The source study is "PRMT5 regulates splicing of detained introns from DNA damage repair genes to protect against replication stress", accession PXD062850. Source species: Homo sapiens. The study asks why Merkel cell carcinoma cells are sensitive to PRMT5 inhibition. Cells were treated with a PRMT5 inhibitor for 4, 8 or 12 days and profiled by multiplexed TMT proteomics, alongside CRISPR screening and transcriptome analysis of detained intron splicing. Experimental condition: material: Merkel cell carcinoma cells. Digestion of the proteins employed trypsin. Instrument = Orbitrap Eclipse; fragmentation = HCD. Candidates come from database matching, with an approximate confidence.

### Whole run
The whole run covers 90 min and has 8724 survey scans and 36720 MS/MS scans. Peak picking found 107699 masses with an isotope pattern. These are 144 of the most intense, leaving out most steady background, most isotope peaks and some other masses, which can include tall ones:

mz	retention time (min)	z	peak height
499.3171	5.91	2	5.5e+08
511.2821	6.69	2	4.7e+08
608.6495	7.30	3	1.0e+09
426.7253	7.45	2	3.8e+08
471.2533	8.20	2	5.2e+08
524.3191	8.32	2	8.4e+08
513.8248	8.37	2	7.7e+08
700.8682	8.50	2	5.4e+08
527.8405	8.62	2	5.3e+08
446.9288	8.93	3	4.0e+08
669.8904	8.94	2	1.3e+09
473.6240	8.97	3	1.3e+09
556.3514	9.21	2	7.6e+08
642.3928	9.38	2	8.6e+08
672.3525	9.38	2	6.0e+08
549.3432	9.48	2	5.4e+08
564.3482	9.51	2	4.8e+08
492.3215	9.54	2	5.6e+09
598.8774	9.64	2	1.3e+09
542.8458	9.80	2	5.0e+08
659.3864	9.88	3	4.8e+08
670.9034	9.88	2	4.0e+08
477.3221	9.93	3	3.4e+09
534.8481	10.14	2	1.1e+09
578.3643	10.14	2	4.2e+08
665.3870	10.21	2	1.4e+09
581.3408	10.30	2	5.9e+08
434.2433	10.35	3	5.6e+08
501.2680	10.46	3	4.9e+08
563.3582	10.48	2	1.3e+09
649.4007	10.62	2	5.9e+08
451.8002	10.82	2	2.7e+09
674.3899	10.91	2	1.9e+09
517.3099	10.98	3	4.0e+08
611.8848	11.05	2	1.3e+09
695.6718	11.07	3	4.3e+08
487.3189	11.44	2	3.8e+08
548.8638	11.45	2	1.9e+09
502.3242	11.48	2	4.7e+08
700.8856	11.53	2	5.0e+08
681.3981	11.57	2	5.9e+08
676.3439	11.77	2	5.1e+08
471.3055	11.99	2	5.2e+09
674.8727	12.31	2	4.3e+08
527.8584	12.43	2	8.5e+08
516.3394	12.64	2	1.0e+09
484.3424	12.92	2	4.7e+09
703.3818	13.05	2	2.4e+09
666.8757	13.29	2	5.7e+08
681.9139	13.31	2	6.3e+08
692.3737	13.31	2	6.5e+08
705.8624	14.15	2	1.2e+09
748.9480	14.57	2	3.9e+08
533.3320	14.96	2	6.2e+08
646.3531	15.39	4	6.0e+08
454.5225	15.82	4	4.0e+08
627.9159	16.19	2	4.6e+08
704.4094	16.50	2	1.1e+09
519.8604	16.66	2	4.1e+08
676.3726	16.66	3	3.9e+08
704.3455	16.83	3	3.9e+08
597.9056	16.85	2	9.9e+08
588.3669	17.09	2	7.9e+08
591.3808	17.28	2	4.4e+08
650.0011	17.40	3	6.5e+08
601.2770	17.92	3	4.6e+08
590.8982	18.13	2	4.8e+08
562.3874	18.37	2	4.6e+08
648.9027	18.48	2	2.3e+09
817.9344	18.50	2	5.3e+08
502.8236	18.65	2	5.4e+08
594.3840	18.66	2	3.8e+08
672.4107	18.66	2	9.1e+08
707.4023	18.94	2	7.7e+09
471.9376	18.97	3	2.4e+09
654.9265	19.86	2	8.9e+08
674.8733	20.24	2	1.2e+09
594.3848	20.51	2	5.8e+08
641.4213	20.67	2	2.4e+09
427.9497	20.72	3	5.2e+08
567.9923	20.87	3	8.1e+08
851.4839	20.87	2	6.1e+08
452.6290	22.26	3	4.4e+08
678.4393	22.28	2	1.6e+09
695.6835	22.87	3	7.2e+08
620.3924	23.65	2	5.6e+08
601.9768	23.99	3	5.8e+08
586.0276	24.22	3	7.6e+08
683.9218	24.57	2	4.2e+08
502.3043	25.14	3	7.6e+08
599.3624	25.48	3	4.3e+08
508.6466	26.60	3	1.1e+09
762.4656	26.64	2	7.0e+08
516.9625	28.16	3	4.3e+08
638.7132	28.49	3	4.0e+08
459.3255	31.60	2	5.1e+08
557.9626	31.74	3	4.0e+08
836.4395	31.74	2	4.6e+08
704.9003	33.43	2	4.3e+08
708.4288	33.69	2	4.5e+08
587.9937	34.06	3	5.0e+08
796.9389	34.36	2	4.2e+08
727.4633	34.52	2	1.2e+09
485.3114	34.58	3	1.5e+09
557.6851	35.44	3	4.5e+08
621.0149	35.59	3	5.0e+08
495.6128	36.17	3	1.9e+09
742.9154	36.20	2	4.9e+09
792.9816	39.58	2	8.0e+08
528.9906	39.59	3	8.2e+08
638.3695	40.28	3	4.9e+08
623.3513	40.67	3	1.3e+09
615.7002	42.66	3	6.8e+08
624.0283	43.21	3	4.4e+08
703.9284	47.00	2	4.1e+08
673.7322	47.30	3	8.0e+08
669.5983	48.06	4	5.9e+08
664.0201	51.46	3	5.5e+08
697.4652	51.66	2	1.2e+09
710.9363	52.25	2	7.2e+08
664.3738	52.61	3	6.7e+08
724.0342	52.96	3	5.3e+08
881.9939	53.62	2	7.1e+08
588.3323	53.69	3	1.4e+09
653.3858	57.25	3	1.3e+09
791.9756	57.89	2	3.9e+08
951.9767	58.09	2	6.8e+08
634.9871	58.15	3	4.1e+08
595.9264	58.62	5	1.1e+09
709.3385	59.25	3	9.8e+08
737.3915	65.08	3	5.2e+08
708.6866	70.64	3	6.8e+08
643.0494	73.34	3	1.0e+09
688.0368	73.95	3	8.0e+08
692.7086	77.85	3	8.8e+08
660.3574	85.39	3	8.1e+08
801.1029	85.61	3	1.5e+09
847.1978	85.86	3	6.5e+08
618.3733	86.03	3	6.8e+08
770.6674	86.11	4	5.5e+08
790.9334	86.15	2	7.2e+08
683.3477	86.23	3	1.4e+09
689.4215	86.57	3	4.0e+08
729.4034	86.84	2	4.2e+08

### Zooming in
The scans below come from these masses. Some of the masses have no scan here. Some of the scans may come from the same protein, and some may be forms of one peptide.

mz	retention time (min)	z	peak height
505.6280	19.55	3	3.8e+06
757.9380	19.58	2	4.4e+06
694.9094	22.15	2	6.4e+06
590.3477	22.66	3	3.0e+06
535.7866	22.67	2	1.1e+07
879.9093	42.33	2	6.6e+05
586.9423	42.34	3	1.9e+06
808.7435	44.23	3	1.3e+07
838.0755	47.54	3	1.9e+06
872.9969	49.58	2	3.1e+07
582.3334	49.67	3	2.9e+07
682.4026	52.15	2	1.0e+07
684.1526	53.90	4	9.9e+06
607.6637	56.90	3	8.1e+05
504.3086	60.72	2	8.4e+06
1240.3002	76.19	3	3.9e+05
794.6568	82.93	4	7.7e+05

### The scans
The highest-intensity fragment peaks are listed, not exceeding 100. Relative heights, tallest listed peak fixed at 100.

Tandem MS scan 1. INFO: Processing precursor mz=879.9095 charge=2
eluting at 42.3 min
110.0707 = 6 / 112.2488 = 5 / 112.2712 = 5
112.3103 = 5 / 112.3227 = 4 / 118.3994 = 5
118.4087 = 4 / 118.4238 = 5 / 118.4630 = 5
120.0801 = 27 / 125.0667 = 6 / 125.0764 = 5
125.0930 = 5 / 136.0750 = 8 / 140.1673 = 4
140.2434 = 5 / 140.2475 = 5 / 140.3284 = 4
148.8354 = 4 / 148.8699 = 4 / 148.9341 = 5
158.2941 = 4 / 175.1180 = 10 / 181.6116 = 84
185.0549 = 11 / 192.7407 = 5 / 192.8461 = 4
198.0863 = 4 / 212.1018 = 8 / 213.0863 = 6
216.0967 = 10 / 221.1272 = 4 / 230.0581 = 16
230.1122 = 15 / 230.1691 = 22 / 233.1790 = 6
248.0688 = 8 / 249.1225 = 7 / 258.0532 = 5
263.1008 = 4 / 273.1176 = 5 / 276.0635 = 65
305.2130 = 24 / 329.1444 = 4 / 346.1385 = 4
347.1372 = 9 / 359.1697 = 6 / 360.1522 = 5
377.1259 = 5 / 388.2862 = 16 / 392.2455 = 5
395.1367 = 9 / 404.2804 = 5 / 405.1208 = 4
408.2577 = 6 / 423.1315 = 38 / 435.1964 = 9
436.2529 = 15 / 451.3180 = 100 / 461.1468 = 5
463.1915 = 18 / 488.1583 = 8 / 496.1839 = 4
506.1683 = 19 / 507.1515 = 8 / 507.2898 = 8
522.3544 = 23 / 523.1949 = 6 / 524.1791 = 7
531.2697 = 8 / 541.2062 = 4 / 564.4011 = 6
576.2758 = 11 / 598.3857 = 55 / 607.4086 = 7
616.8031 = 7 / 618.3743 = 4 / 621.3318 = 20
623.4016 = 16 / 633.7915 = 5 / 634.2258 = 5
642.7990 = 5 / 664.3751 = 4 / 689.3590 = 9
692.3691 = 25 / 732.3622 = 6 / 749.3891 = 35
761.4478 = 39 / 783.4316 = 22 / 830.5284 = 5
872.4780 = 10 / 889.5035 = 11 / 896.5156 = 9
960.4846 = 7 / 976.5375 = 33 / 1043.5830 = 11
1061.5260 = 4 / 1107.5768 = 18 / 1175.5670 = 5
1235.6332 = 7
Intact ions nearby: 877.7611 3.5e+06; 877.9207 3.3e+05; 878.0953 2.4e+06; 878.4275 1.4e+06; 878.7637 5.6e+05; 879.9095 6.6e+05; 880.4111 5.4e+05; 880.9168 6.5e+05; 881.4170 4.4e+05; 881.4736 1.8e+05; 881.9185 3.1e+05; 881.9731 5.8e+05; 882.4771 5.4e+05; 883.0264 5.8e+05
What each peak is:
- F immonium, 120.0801
- Y immonium, 136.0750
- a2, 248.0688
- b2-H2O, 258.0532
- b2, 276.0635
- intact tag, 305.2130
- internal QMS, 347.1372
- a3, 395.1367
- b3-H2O, 405.1208
- b3, 423.1315
- y1, 451.3180
- a4, 496.1839
- b4-H2O, 506.1683
- b4, 524.1791
- y2, 598.3857
- b5-H2O, 634.2258
- y3, 761.4478
- y4-NH3, 872.4780
- y4, 889.5035
- y5, 976.5375
- y6, 1107.5768
- y7, 1235.6332
Interpretation: C[Carbamidomethyl]DFTQMSQYFK[TMTpro]
Estimated confidence: 99%

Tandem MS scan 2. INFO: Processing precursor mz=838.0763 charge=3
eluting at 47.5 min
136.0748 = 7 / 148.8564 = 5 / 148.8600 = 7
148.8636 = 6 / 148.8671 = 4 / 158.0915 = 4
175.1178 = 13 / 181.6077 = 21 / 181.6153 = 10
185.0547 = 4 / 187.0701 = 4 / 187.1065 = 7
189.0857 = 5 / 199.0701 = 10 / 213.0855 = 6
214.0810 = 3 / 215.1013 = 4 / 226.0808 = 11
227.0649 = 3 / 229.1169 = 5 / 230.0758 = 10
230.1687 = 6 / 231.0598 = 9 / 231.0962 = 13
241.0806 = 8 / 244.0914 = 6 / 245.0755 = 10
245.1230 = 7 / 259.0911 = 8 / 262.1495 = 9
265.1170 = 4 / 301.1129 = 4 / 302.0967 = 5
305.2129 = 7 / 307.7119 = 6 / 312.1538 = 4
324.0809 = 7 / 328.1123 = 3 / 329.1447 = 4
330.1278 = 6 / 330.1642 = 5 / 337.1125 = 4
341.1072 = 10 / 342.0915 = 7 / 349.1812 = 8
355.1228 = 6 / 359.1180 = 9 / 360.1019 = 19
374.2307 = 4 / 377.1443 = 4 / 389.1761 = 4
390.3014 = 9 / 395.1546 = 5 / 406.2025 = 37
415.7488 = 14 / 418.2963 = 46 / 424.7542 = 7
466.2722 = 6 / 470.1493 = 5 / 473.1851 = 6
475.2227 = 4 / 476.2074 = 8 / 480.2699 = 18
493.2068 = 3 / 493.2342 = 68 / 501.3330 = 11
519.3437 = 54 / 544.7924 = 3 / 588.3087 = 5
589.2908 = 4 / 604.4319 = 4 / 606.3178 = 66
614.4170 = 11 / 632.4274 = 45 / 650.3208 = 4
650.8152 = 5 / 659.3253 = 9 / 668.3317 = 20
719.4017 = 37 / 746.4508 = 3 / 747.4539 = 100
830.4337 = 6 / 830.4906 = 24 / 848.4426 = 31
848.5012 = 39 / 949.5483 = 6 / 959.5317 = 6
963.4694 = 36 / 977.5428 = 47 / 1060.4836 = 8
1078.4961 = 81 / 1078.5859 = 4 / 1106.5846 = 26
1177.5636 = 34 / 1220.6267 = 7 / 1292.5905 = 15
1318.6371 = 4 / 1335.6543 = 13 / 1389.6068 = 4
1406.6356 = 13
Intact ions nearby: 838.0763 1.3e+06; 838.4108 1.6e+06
What each peak is:
- y1-NH3, 158.0915
- y1, 175.1178
- internal DV-CO, 187.1065
- internal TE-H2O, 213.0855
- internal DV, 215.1013
- internal EN-H2O, 226.0808
- internal DE-H2O, 227.0649
- internal LD, 229.1169
- internal ND, 230.0758
- internal DD, 231.0598
- internal TE, 231.0962
- internal EE-H2O, 241.0806
- internal EN, 244.0914
- internal DE, 245.0755
- y2-NH3, 245.1230
- internal EE, 259.0911
- y2, 262.1495
- intact tag, 305.2129
- internal TLD-H2O, 312.1538
- internal NDV, 329.1447
- internal DVD, 330.1278
- internal TLD, 330.1642
- internal END-H2O, 341.1072
- internal DDE-H2O, 342.0915
- y3, 349.1812
- internal END, 359.1180
- internal DDE, 360.1019
- y4-NH3, 389.1761
- a1, 390.3014
- y4, 406.2025
- b1, 418.2963
- internal DDEI, 473.1851
- y5-H2O, 475.2227
- y5-NH3, 476.2074
- y5, 493.2342
- b2-H2O, 501.3330
- b2, 519.3437
- y6-H2O, 588.3087
- y11(2+), 589.2908
- a3, 604.4319
- y6, 606.3178
- b3-H2O, 614.4170
- b3, 632.4274
- y7, 719.4017
- b4, 747.4539
- y8-H2O, 830.4337
- b5-H2O, 830.4906
- y8, 848.4426
- b5, 848.5012
- a6, 949.5483
- b6-H2O, 959.5317
- y9, 963.4694
- b6, 977.5428
- y10-H2O, 1060.4836
- y10, 1078.4961
- a7, 1078.5859
- b7, 1106.5846
- y11, 1177.5636
- b8, 1220.6267
- y12, 1292.5905
- b9-NH3, 1318.6371
- b9, 1335.6543
- y13-NH3, 1389.6068
- y13, 1406.6356
Interpretation: [TMTpro]-LTLDTEENDVDDEILSGSSR
Estimated confidence: 99%

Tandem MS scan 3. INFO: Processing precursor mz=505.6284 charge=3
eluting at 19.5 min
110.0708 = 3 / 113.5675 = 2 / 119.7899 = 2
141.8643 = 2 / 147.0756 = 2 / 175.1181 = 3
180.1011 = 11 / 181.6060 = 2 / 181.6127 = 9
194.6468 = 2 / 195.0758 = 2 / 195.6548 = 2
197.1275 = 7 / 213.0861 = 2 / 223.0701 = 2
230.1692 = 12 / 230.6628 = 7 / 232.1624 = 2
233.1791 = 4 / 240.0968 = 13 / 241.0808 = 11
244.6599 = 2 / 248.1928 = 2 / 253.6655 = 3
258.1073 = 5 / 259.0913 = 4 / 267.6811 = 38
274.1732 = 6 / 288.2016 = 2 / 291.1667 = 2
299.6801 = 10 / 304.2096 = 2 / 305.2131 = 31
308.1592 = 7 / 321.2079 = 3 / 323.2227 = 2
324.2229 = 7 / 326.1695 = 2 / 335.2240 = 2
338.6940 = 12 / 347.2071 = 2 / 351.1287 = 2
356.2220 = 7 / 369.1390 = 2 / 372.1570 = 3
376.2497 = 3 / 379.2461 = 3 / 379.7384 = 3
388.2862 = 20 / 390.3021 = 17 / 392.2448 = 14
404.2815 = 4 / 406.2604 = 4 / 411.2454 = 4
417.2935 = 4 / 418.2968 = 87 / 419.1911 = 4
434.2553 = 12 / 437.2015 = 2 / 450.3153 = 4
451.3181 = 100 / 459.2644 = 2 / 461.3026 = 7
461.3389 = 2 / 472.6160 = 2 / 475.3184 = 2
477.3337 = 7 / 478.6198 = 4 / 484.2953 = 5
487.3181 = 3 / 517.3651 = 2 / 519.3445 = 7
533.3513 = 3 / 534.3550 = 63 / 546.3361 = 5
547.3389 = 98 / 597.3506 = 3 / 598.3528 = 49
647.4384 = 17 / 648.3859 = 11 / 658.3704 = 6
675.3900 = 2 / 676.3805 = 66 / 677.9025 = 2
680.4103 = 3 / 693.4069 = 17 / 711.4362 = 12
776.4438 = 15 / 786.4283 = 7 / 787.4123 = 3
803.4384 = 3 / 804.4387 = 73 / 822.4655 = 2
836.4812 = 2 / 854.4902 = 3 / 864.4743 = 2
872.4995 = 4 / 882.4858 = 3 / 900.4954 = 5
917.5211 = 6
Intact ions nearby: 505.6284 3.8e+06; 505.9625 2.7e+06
What each peak is:
- internal EQ-H2O, 240.0968
- internal EE-H2O, 241.0808
- internal EQ, 258.1073
- internal EE, 259.0913
- y2-CH4SO(2+), 267.6811
- y2-NH3(2+), 291.1667
- y2(2+), 299.6801
- intact tag, 305.2131
- y3-CH4SO(2+), 324.2229
- y3(2+), 356.2220
- a1, 390.3021
- b1, 418.2968
- y1, 451.3181
- parent-CH4SO(3+), 484.2953
- a2, 519.3445
- y2-CH4SO, 534.3550
- b2, 547.3389
- y2, 598.3528
- y3-CH4SO, 647.4384
- a3, 648.3859
- b3-H2O, 658.3704
- b3, 676.3805
- y3, 711.4362
- a4, 776.4438
- b4-H2O, 786.4283
- b4-NH3, 787.4123
- b4, 804.4387
- y4-NH3, 822.4655
- b5-NH3, 900.4954
- b5, 917.5211
Interpretation: [TMTpro]-LEEQLM[Oxidation]K[TMTpro]
Estimated confidence: 99%

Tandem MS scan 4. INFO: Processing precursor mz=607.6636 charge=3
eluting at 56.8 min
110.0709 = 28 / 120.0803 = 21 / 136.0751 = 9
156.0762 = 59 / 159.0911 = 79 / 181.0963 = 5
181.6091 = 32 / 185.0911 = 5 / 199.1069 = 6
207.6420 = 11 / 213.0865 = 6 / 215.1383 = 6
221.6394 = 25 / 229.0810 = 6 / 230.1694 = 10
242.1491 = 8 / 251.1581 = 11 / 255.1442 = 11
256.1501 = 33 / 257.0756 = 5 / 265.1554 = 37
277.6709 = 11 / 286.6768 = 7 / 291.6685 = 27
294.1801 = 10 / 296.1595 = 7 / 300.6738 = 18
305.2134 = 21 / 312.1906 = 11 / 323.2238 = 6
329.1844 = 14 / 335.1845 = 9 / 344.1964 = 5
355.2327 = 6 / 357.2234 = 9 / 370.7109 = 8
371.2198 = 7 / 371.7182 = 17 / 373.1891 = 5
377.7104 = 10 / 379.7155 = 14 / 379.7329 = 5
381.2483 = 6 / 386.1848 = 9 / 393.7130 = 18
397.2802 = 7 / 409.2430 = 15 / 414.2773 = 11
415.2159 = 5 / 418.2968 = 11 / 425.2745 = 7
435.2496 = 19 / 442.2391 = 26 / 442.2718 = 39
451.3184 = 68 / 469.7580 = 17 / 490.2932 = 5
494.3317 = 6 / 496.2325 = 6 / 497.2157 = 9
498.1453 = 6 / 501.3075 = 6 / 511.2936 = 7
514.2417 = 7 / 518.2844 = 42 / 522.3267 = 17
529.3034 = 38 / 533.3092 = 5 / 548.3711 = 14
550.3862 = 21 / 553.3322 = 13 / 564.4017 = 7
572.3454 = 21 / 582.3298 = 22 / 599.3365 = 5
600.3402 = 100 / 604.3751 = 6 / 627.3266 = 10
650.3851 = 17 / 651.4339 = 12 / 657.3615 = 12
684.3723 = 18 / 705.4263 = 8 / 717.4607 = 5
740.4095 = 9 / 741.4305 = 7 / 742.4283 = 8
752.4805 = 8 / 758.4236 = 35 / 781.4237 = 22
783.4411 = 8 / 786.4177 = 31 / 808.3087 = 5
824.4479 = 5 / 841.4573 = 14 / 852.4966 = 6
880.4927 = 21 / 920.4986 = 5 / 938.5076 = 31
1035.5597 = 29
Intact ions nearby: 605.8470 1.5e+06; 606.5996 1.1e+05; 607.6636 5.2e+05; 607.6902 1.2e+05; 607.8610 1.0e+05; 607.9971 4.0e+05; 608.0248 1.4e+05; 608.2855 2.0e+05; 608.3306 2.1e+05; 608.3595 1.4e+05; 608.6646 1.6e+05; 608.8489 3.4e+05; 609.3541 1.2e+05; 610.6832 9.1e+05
What each peak is:
- H immonium, 110.0709
- y1, 156.0762
- W immonium, 159.0911
- internal PT-H2O, 181.0963
- internal PT, 199.1069
- internal TL, 215.1383
- b1(2+), 221.6394
- internal LQ, 242.1491
- y2, 255.1442
- b2-H2O(2+), 256.1501
- b2(2+), 265.1554
- b3-H2O(2+), 291.6685
- internal PTL-H2O, 294.1801
- internal PPT, 296.1595
- b3(2+), 300.6738
- intact tag, 305.2134
- internal PTL, 312.1906
- internal LLQ, 355.2327
- y6(2+), 370.7109
- internal LQM, 373.1891
- y3, 386.1848
- b4(2+), 393.7130
- internal PPTL, 409.2430
- a1, 414.2773
- internal PTLL, 425.2745
- b5(2+), 442.2391
- b1, 442.2718
- y8(2+), 469.7580
- y4-H2O, 496.2325
- y4-NH3, 497.2157
- a2, 501.3075
- b2-H2O, 511.2936
- y4, 514.2417
- y9(2+), 518.2844
- internal PPTLL, 522.3267
- b2, 529.3034
- internal PTLLQ, 553.3322
- a3, 572.3454
- b3-H2O, 582.3298
- b3, 600.3402
- y5, 627.3266
- internal PPTLLQ, 650.3851
- internal PTLLQM, 684.3723
- y6, 740.4095
- a4, 758.4236
- b4, 786.4177
- y7, 841.4573
- y8-H2O, 920.4986
- y8, 938.5076
- y9, 1035.5597
Interpretation: [TMTpro]-HSAWPPTLLQMVH
Estimated confidence: 99%

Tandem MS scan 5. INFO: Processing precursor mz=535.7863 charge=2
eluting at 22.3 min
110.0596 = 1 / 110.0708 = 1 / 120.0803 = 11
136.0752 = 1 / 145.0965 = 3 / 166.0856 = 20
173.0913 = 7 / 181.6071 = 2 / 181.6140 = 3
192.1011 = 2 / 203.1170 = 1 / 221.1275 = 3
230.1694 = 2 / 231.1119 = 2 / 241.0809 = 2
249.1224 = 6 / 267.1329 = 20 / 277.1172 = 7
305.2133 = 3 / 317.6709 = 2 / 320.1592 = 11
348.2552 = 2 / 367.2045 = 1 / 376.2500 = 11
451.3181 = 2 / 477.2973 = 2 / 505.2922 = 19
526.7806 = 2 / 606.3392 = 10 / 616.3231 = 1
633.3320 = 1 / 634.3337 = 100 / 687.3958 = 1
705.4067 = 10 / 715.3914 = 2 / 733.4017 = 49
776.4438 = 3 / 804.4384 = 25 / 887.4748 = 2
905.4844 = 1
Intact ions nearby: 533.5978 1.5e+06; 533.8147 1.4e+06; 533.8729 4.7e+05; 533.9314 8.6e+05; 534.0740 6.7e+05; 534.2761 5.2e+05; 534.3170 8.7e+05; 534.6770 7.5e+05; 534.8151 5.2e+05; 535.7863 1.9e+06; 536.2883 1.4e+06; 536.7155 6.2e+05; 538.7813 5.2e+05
What each peak is:
- F immonium, 120.0803
- internal AT-CO, 145.0965
- y1, 166.0856
- internal AT, 173.0913
- y2-H2O, 249.1224
- y2, 267.1329
- intact tag, 305.2133
- y3-H2O, 320.1592
- a1, 348.2552
- b1, 376.2500
- a2, 477.2973
- b2, 505.2922
- parent-H2O(2+), 526.7806
- a3, 606.3392
- b3-H2O, 616.3231
- b3, 634.3337
- a4, 705.4067
- b4-H2O, 715.3914
- b4, 733.4017
- a5, 776.4438
- b5, 804.4384
- b6-H2O, 887.4748
- b6, 905.4844
Interpretation: [TMTpro]-AEEVATF
Estimated confidence: 99%

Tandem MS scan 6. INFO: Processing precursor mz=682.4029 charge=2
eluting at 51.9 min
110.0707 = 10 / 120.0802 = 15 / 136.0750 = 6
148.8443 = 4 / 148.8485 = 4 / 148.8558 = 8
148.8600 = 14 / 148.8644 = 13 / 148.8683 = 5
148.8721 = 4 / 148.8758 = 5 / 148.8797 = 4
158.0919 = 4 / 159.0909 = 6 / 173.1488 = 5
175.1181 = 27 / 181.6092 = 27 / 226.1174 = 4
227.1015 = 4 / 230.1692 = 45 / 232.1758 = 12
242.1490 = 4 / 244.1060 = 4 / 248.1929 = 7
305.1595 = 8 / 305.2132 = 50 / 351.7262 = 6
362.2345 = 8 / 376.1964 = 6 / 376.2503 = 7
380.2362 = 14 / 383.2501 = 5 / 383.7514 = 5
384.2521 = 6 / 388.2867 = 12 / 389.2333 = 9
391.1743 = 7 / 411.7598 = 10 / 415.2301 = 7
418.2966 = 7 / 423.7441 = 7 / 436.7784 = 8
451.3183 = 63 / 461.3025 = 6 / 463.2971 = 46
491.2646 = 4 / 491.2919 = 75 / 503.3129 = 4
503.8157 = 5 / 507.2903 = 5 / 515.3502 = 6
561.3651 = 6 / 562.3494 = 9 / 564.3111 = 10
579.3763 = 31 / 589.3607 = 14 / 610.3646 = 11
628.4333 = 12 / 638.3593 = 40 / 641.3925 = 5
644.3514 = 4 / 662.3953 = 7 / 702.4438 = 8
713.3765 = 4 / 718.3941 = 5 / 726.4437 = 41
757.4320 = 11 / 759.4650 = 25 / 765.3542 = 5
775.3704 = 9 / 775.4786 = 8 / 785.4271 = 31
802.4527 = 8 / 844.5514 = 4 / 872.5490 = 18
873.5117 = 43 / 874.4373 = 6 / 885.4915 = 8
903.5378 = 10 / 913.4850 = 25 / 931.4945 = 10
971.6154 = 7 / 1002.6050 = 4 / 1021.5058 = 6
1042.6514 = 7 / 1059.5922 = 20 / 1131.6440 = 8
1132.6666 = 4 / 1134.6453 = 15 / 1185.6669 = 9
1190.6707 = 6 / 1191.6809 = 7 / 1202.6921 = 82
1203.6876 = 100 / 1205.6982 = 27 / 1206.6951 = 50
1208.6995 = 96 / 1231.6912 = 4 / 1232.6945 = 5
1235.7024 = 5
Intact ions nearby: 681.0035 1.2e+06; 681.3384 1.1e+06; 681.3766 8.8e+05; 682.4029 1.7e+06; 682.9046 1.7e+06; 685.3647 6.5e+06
What each peak is: nothing assigned
Interpretation: unknown

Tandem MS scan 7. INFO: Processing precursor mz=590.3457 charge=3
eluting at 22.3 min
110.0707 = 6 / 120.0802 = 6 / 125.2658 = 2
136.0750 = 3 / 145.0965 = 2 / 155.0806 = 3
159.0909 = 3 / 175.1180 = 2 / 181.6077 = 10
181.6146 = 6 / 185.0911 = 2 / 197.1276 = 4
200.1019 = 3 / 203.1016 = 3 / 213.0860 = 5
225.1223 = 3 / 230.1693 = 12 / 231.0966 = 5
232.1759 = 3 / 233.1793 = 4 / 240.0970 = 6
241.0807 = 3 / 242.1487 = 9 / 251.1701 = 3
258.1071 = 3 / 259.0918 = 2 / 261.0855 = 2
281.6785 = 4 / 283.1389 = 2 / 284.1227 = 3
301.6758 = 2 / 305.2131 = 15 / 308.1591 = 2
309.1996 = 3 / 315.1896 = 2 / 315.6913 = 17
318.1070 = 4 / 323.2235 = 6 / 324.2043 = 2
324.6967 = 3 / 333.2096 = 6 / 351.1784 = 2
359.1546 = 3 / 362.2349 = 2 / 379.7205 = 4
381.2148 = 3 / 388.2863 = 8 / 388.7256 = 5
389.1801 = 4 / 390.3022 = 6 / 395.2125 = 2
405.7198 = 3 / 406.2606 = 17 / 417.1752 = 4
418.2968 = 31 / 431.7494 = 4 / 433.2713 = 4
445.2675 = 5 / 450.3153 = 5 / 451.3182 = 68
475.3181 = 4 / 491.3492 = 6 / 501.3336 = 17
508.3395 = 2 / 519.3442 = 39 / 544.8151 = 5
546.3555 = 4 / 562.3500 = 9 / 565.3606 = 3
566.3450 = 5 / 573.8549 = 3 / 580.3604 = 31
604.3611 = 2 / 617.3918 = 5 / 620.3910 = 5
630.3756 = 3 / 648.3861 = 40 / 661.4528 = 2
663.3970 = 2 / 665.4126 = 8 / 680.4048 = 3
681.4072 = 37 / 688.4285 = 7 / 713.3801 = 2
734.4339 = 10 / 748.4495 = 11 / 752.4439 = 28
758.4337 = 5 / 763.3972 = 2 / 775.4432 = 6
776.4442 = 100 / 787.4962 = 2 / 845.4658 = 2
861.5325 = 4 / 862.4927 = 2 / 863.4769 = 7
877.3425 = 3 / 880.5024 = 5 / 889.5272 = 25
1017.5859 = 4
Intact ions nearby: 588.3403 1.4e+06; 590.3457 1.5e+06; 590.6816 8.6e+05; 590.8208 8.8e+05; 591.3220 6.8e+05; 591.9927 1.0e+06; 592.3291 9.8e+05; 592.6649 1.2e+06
What each peak is:
- internal QA, 200.1019
- internal TE-CO, 203.1016
- internal TE-H2O, 213.0860
- internal TE, 231.0966
- internal EQ-H2O, 240.0970
- internal QL, 242.1487
- internal EQ, 258.1071
- y2-H2O(2+), 281.6785
- intact tag, 305.2131
- internal TEQ, 359.1546
- a1, 390.3022
- b1, 418.2968
- y5-H2O(2+), 431.7494
- y1, 451.3182
- a2, 491.3492
- b2-H2O, 501.3336
- b2, 519.3442
- y2-H2O, 562.3500
- y2, 580.3604
- a3, 620.3910
- b3-H2O, 630.3756
- b3, 648.3861
- y3-H2O, 663.3970
- y3, 681.4072
- y4-H2O, 734.4339
- a4, 748.4495
- y4, 752.4439
- b4-H2O, 758.4337
- b4, 776.4442
- a5, 861.5325
- y5-H2O, 862.4927
- y5-NH3, 863.4769
- y5, 880.5024
- b5, 889.5272
- b6, 1017.5859
Interpretation: [TMTpro]-LTEQLQATEK[TMTpro]
Estimated confidence: 99%

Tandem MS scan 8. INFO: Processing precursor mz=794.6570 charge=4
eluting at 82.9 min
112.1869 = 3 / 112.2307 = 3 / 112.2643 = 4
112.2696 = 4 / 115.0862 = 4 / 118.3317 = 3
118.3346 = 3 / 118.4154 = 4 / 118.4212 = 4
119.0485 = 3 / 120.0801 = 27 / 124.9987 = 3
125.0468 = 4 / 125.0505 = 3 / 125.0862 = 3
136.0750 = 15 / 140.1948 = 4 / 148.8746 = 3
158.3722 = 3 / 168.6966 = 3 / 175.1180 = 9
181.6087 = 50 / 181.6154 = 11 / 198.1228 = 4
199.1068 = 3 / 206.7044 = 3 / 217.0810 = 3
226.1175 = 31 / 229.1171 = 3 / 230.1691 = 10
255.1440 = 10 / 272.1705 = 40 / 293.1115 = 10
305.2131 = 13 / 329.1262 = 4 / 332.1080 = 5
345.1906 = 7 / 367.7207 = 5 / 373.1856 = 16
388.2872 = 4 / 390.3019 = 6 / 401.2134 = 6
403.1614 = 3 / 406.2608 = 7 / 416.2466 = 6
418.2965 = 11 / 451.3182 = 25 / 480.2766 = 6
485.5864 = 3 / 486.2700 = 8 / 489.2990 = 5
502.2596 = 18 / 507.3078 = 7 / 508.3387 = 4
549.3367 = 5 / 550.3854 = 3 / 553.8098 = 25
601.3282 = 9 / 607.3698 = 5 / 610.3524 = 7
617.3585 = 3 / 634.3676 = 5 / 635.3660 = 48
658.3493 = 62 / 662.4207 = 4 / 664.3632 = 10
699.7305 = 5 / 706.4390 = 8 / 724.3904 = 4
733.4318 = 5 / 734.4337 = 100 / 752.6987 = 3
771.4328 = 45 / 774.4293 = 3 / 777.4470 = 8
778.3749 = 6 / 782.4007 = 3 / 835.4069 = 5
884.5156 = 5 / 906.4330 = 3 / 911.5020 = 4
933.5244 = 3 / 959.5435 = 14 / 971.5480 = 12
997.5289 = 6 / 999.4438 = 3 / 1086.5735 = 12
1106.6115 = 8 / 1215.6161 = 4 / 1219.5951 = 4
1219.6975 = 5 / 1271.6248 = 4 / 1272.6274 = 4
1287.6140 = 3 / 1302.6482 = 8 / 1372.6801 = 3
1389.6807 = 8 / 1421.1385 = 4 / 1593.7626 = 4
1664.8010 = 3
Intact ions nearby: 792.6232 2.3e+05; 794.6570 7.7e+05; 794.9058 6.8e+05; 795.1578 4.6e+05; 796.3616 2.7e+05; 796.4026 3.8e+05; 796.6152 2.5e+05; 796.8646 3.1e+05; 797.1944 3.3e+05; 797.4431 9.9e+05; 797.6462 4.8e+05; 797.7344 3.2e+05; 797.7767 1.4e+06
What each peak is:
- F immonium, 120.0801
- Y immonium, 136.0750
- y1, 175.1180
- internal PQ-CO, 198.1228
- internal SE, 217.0810
- internal PQ, 226.1175
- y2-NH3, 255.1440
- y2, 272.1705
- internal YE, 293.1115
- intact tag, 305.2131
- internal SED, 332.1080
- internal PQF, 373.1856
- y3, 401.2134
- b1, 406.2608
- internal PQFL, 486.2700
- b2-H2O, 489.2990
- y4, 502.2596
- b2, 507.3078
- y5, 601.3282
- a3, 607.3698
- b3-H2O, 617.3585
- b3, 635.3660
- y6, 658.3493
- a4, 706.4390
- b4, 734.4337
- y7, 771.4328
- internal PQFLYE, 778.3749
- y8, 884.5156
- b6, 959.5435
- y9, 971.5480
- y10, 1086.5735
- b7, 1106.6115
- y11, 1215.6161
- b8, 1219.6975
- y12, 1302.6482
- y13, 1389.6807
- y15, 1593.7626
- y16, 1664.8010
Interpretation: [TMTpro]-TTQVPQFLYEAGFSSEDSIIGVTEPR
Estimated confidence: 99%

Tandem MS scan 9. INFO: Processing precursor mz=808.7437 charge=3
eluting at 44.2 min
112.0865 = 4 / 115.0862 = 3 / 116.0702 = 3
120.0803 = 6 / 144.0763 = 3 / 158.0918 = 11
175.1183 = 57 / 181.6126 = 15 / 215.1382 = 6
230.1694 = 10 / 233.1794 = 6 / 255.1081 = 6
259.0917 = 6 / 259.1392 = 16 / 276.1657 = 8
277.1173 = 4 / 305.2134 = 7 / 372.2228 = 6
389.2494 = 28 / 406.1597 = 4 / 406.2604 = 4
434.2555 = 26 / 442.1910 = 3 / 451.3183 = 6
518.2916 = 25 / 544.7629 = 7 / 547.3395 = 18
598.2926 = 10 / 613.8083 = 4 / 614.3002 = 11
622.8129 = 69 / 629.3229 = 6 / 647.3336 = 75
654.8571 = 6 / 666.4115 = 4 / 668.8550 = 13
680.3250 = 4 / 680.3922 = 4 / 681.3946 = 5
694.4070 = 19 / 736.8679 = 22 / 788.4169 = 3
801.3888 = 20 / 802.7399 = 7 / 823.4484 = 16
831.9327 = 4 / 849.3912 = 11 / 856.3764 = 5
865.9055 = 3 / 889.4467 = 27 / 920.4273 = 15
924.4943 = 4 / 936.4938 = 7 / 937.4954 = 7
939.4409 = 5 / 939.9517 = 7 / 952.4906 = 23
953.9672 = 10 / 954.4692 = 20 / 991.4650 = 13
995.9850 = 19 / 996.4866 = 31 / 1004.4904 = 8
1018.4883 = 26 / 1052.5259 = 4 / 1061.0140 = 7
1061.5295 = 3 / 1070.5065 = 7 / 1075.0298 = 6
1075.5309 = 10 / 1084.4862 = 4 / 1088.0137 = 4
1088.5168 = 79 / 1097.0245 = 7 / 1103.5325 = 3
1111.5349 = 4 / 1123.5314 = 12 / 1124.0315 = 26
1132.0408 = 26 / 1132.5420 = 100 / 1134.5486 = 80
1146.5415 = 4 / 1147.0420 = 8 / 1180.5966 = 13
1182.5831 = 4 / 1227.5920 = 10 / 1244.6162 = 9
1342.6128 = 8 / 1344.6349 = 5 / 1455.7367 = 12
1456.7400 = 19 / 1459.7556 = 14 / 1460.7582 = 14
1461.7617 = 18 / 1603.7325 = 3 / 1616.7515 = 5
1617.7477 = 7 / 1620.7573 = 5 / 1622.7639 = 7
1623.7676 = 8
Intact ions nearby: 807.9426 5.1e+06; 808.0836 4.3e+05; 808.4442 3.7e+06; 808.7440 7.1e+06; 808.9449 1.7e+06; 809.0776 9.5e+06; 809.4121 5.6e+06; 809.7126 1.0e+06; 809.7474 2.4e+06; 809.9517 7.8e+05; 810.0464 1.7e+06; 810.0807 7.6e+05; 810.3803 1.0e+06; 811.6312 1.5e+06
What each peak is:
- R-NH3 immonium, 112.0865
- F immonium, 120.0803
- y1-NH3, 158.0918
- y1, 175.1183
- internal LT, 215.1382
- internal EE, 259.0917
- y2-NH3, 259.1392
- y2, 276.1657
- internal FE, 277.1173
- intact tag, 305.2134
- y3-NH3, 372.2228
- y3, 389.2494
- internal FEE, 406.1597
- a1, 406.2604
- b1, 434.2555
- internal PAASD, 442.1910
- y4, 518.2916
- y10(2+), 544.7629
- b2, 547.3395
- y11-H2O(2+), 613.8083
- y11-NH3(2+), 614.3002
- y11(2+), 622.8129
- y5-H2O, 629.3229
- y5, 647.3336
- a3, 666.4115
- b8(2+), 668.8550
- y12(2+), 680.3250
- b3, 694.4070
- y13(2+), 736.8679
- b11(2+), 788.4169
- y14(2+), 801.3888
- parent-H2O(3+), 802.7399
- b4, 823.4484
- b12(2+), 831.9327
- y7, 849.3912
- y15(2+), 865.9055
- b13(2+), 889.4467
- y8, 920.4273
- a5, 924.4943
- y16(2+), 939.4409
- b5, 952.4906
- b14(2+), 953.9672
- b14(2+) isotope, 954.4692
- y9, 991.4650
- y17(2+), 995.9850
- y17(2+) isotope, 996.4866
- b15(2+), 1018.4883
- y10-H2O, 1070.5065
- b16(2+), 1075.0298
- b16(2+) isotope, 1075.5309
- y10, 1088.5168
- b7, 1180.5966
- y11-NH3, 1227.5920
- y11, 1244.6162
- y12-NH3, 1342.6128
Interpretation: [TMTpro]-ELFEELDRPAASDEELTR
Estimated confidence: 99%

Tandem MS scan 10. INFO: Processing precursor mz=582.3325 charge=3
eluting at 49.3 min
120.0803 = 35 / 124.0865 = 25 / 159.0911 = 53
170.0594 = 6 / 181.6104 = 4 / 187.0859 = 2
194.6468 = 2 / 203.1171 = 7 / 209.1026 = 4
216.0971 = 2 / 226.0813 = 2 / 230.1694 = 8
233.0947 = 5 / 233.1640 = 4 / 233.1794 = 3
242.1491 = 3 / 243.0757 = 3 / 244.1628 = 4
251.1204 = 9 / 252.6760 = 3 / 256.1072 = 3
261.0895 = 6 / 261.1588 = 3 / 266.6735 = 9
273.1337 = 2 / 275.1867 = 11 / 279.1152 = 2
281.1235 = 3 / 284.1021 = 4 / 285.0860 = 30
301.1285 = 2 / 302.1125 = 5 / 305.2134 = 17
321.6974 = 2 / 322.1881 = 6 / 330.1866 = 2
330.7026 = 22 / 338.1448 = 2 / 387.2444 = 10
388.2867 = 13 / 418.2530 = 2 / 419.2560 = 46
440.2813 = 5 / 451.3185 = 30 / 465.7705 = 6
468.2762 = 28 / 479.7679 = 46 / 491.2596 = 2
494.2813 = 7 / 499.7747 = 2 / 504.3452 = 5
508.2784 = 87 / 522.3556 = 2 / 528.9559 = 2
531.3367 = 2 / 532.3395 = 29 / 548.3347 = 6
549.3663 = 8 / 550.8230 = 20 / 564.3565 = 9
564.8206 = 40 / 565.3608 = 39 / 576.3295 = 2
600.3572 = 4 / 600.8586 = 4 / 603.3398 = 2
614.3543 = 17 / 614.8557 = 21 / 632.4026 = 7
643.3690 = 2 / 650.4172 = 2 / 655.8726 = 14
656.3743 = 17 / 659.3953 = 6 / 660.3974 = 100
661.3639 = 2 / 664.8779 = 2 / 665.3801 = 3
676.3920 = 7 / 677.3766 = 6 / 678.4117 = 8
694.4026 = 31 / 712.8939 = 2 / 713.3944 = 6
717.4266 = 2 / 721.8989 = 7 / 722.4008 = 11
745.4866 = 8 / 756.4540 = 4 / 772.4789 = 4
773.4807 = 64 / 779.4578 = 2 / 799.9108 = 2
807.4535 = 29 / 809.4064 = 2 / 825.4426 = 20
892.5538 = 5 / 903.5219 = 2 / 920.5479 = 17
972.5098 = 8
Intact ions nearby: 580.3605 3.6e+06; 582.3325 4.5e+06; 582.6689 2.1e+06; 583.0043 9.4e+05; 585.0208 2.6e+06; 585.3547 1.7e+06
What each peak is:
- F immonium, 120.0803
- intact tag, 305.2134
- b1, 419.2560
- y1, 451.3185
- a2, 504.3452
- b2, 532.3395
- y2-NH3, 548.3347
- y2, 565.3608
- parent-H2O(3+), 576.3295
- a3, 632.4026
- b3-NH3, 643.3690
- b3, 660.3974
- y3-H2O, 676.3920
- y3-NH3, 677.3766
- y3, 694.4026
- a4, 745.4866
- b4-NH3, 756.4540
- b4, 773.4807
- y4, 825.4426
- a5, 892.5538
- b5-NH3, 903.5219
- b5, 920.5479
- y5, 972.5098
Interpretation: [TMTpro]-NLQLFMENK[TMTpro]
Estimated confidence: 99%

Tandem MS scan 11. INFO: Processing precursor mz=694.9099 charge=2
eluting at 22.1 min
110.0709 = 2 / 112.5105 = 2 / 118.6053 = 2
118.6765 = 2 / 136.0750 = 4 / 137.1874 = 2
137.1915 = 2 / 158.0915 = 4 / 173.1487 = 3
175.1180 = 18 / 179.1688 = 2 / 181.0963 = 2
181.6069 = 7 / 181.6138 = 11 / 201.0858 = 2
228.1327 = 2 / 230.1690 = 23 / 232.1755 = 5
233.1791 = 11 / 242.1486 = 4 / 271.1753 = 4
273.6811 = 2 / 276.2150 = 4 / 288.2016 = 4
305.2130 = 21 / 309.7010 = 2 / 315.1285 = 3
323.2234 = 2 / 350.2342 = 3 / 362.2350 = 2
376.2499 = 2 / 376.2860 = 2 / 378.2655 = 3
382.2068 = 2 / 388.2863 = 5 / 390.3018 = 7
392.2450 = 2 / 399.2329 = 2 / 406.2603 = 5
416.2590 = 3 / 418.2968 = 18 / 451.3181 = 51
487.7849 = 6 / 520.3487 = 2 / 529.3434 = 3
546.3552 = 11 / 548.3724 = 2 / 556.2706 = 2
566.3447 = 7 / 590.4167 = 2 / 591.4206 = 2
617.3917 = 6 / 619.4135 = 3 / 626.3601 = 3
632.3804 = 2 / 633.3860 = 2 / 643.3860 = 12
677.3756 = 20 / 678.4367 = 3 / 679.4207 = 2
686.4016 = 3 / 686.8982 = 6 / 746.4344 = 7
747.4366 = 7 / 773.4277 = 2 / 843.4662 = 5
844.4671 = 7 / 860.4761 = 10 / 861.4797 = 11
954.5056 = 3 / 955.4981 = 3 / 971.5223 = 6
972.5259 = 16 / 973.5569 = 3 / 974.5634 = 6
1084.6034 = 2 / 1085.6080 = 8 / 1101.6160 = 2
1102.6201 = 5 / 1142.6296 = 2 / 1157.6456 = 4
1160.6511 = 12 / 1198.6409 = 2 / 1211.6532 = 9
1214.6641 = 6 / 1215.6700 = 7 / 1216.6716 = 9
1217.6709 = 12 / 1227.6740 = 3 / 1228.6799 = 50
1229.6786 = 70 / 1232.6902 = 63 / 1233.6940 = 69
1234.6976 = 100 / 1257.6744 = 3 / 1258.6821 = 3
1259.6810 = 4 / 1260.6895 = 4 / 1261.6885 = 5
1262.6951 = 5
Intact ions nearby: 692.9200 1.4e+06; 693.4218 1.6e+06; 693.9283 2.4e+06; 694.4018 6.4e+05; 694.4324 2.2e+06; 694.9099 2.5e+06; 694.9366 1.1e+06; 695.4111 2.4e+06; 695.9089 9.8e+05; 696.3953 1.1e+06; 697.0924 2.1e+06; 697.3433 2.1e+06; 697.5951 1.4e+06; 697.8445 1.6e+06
What each peak is:
- y1-NH3, 158.0915
- y1, 175.1180
- y2-NH3, 271.1753
- y2, 288.2016
- intact tag, 305.2130
- a1, 390.3018
- y3-NH3, 399.2329
- y3, 416.2590
- b1, 418.2968
- y4, 529.3434
- b2, 546.3552
- b3, 617.3917
- y5-NH3, 626.3601
- y5, 643.3860
- parent-NH3(2+), 686.4016
- b4, 746.4344
- y7, 843.4662
- b5, 860.4761
- b5 isotope, 861.4797
- y8, 971.5223
- b6, 973.5569
- b7, 1101.6160
Interpretation: [TMTpro]-LQAENLQLR
Estimated confidence: 90%

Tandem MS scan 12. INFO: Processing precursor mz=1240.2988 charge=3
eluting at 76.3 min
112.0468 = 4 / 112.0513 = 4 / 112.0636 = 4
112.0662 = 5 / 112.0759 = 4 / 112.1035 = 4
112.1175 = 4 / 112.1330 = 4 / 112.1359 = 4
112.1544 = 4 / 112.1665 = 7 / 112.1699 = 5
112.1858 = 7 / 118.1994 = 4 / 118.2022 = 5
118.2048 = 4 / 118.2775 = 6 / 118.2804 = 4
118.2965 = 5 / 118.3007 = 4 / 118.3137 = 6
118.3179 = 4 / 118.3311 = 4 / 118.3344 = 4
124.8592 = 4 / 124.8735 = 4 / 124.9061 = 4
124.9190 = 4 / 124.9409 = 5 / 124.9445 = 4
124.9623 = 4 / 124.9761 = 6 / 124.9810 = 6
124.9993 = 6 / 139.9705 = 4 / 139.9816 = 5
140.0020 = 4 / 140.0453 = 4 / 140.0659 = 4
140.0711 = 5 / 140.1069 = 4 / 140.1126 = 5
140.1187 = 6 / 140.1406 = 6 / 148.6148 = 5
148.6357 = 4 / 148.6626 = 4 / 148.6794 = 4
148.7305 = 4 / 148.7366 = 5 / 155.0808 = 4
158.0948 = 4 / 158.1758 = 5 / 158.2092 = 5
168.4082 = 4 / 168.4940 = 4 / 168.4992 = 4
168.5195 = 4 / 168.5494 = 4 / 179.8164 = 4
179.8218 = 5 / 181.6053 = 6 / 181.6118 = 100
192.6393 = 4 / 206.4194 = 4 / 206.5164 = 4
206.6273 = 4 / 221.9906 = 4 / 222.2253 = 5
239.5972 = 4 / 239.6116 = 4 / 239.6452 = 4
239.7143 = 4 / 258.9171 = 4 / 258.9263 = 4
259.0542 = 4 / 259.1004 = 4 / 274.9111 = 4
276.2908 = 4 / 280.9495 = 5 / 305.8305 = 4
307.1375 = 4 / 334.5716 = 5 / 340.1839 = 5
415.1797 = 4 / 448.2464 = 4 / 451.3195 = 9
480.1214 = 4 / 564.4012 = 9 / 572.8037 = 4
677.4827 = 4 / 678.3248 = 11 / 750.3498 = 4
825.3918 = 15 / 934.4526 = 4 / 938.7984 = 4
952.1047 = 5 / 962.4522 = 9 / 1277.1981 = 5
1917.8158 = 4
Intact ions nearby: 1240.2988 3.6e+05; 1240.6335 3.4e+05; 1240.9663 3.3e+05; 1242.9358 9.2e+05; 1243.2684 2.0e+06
What each peak is:
- y1, 451.3195
- y2, 564.4012
- y3, 677.4827
- b3, 678.3248
- b10-H2O(2+), 750.3498
- b4, 825.3918
- a5, 934.4526
- b5, 962.4522
Interpretation: [TMTpro]-EEDFHPELESLDGDLDPGLPSTEDVILK[TMTpro] isolated at M+1
Estimated confidence: 60%

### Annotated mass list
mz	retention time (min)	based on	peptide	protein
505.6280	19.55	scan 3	[TMTpro]-LEEQLM[Oxidation]K[TMTpro]	TOP1
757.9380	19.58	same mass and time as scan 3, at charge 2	[TMTpro]-LEEQLM[Oxidation]K[TMTpro]	TOP1
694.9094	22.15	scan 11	[TMTpro]-LQAENLQLR	GIT1
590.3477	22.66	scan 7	[TMTpro]-LTEQLQATEK[TMTpro]	ZFC3H1
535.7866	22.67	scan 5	[TMTpro]-AEEVATF	TOP1 (or a close relative)
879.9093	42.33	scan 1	C[Carbamidomethyl]DFTQMSQYFK[TMTpro]	TOP1
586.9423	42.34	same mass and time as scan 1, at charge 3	C[Carbamidomethyl]DFTQMSQYFK[TMTpro]	TOP1
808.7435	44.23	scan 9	[TMTpro]-ELFEELDRPAASDEELTR	DHX37
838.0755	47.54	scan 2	[TMTpro]-LTLDTEENDVDDEILSGSSR	ZFC3H1
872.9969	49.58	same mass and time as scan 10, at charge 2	[TMTpro]-NLQLFMENK[TMTpro]	TOP1 (or a close relative)
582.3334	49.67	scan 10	[TMTpro]-NLQLFMENK[TMTpro]	TOP1 (or a close relative)
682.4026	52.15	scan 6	unlabelled	-
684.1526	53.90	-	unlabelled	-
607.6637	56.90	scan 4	[TMTpro]-HSAWPPTLLQMVH	GIT1
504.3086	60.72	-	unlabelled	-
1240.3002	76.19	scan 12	[TMTpro]-EEDFHPELESLDGDLDPGLPSTEDVILK[TMTpro] isolated at M+1 (uncertain)	GIT1, if the peptide is right
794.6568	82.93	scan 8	[TMTpro]-TTQVPQFLYEAGFSSEDSIIGVTEPR	DHX37

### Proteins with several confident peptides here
- Scans 1, 3, 5 and 10: 4 peptides of DNA topoisomerase 1 (TOP1, P11387). These scans cover residues 253-259, 300-310, 550-558 and 694-700 of its 765 residues. 2 of the peptides could also come from a close relative.
- Scans 2 and 7: 2 peptides of Zinc finger C3H1 domain-containing protein (ZFC3H1, O60293). These scans cover residues 871-880 and 1022-1041 of its 1989 residues.
- Scans 4 and 11: 2 peptides of ARF GTPase-activating protein GIT1 (GIT1, Q9Y2X7). These scans cover residues 53-65 and 464-472 of its 761 residues. Scan 12 may belong here too.
- Scans 8 and 9: 2 peptides of Probable ATP-dependent RNA helicase DHX37 (DHX37, Q8IY37). These scans cover residues 282-307 and 811-828 of its 1157 residues.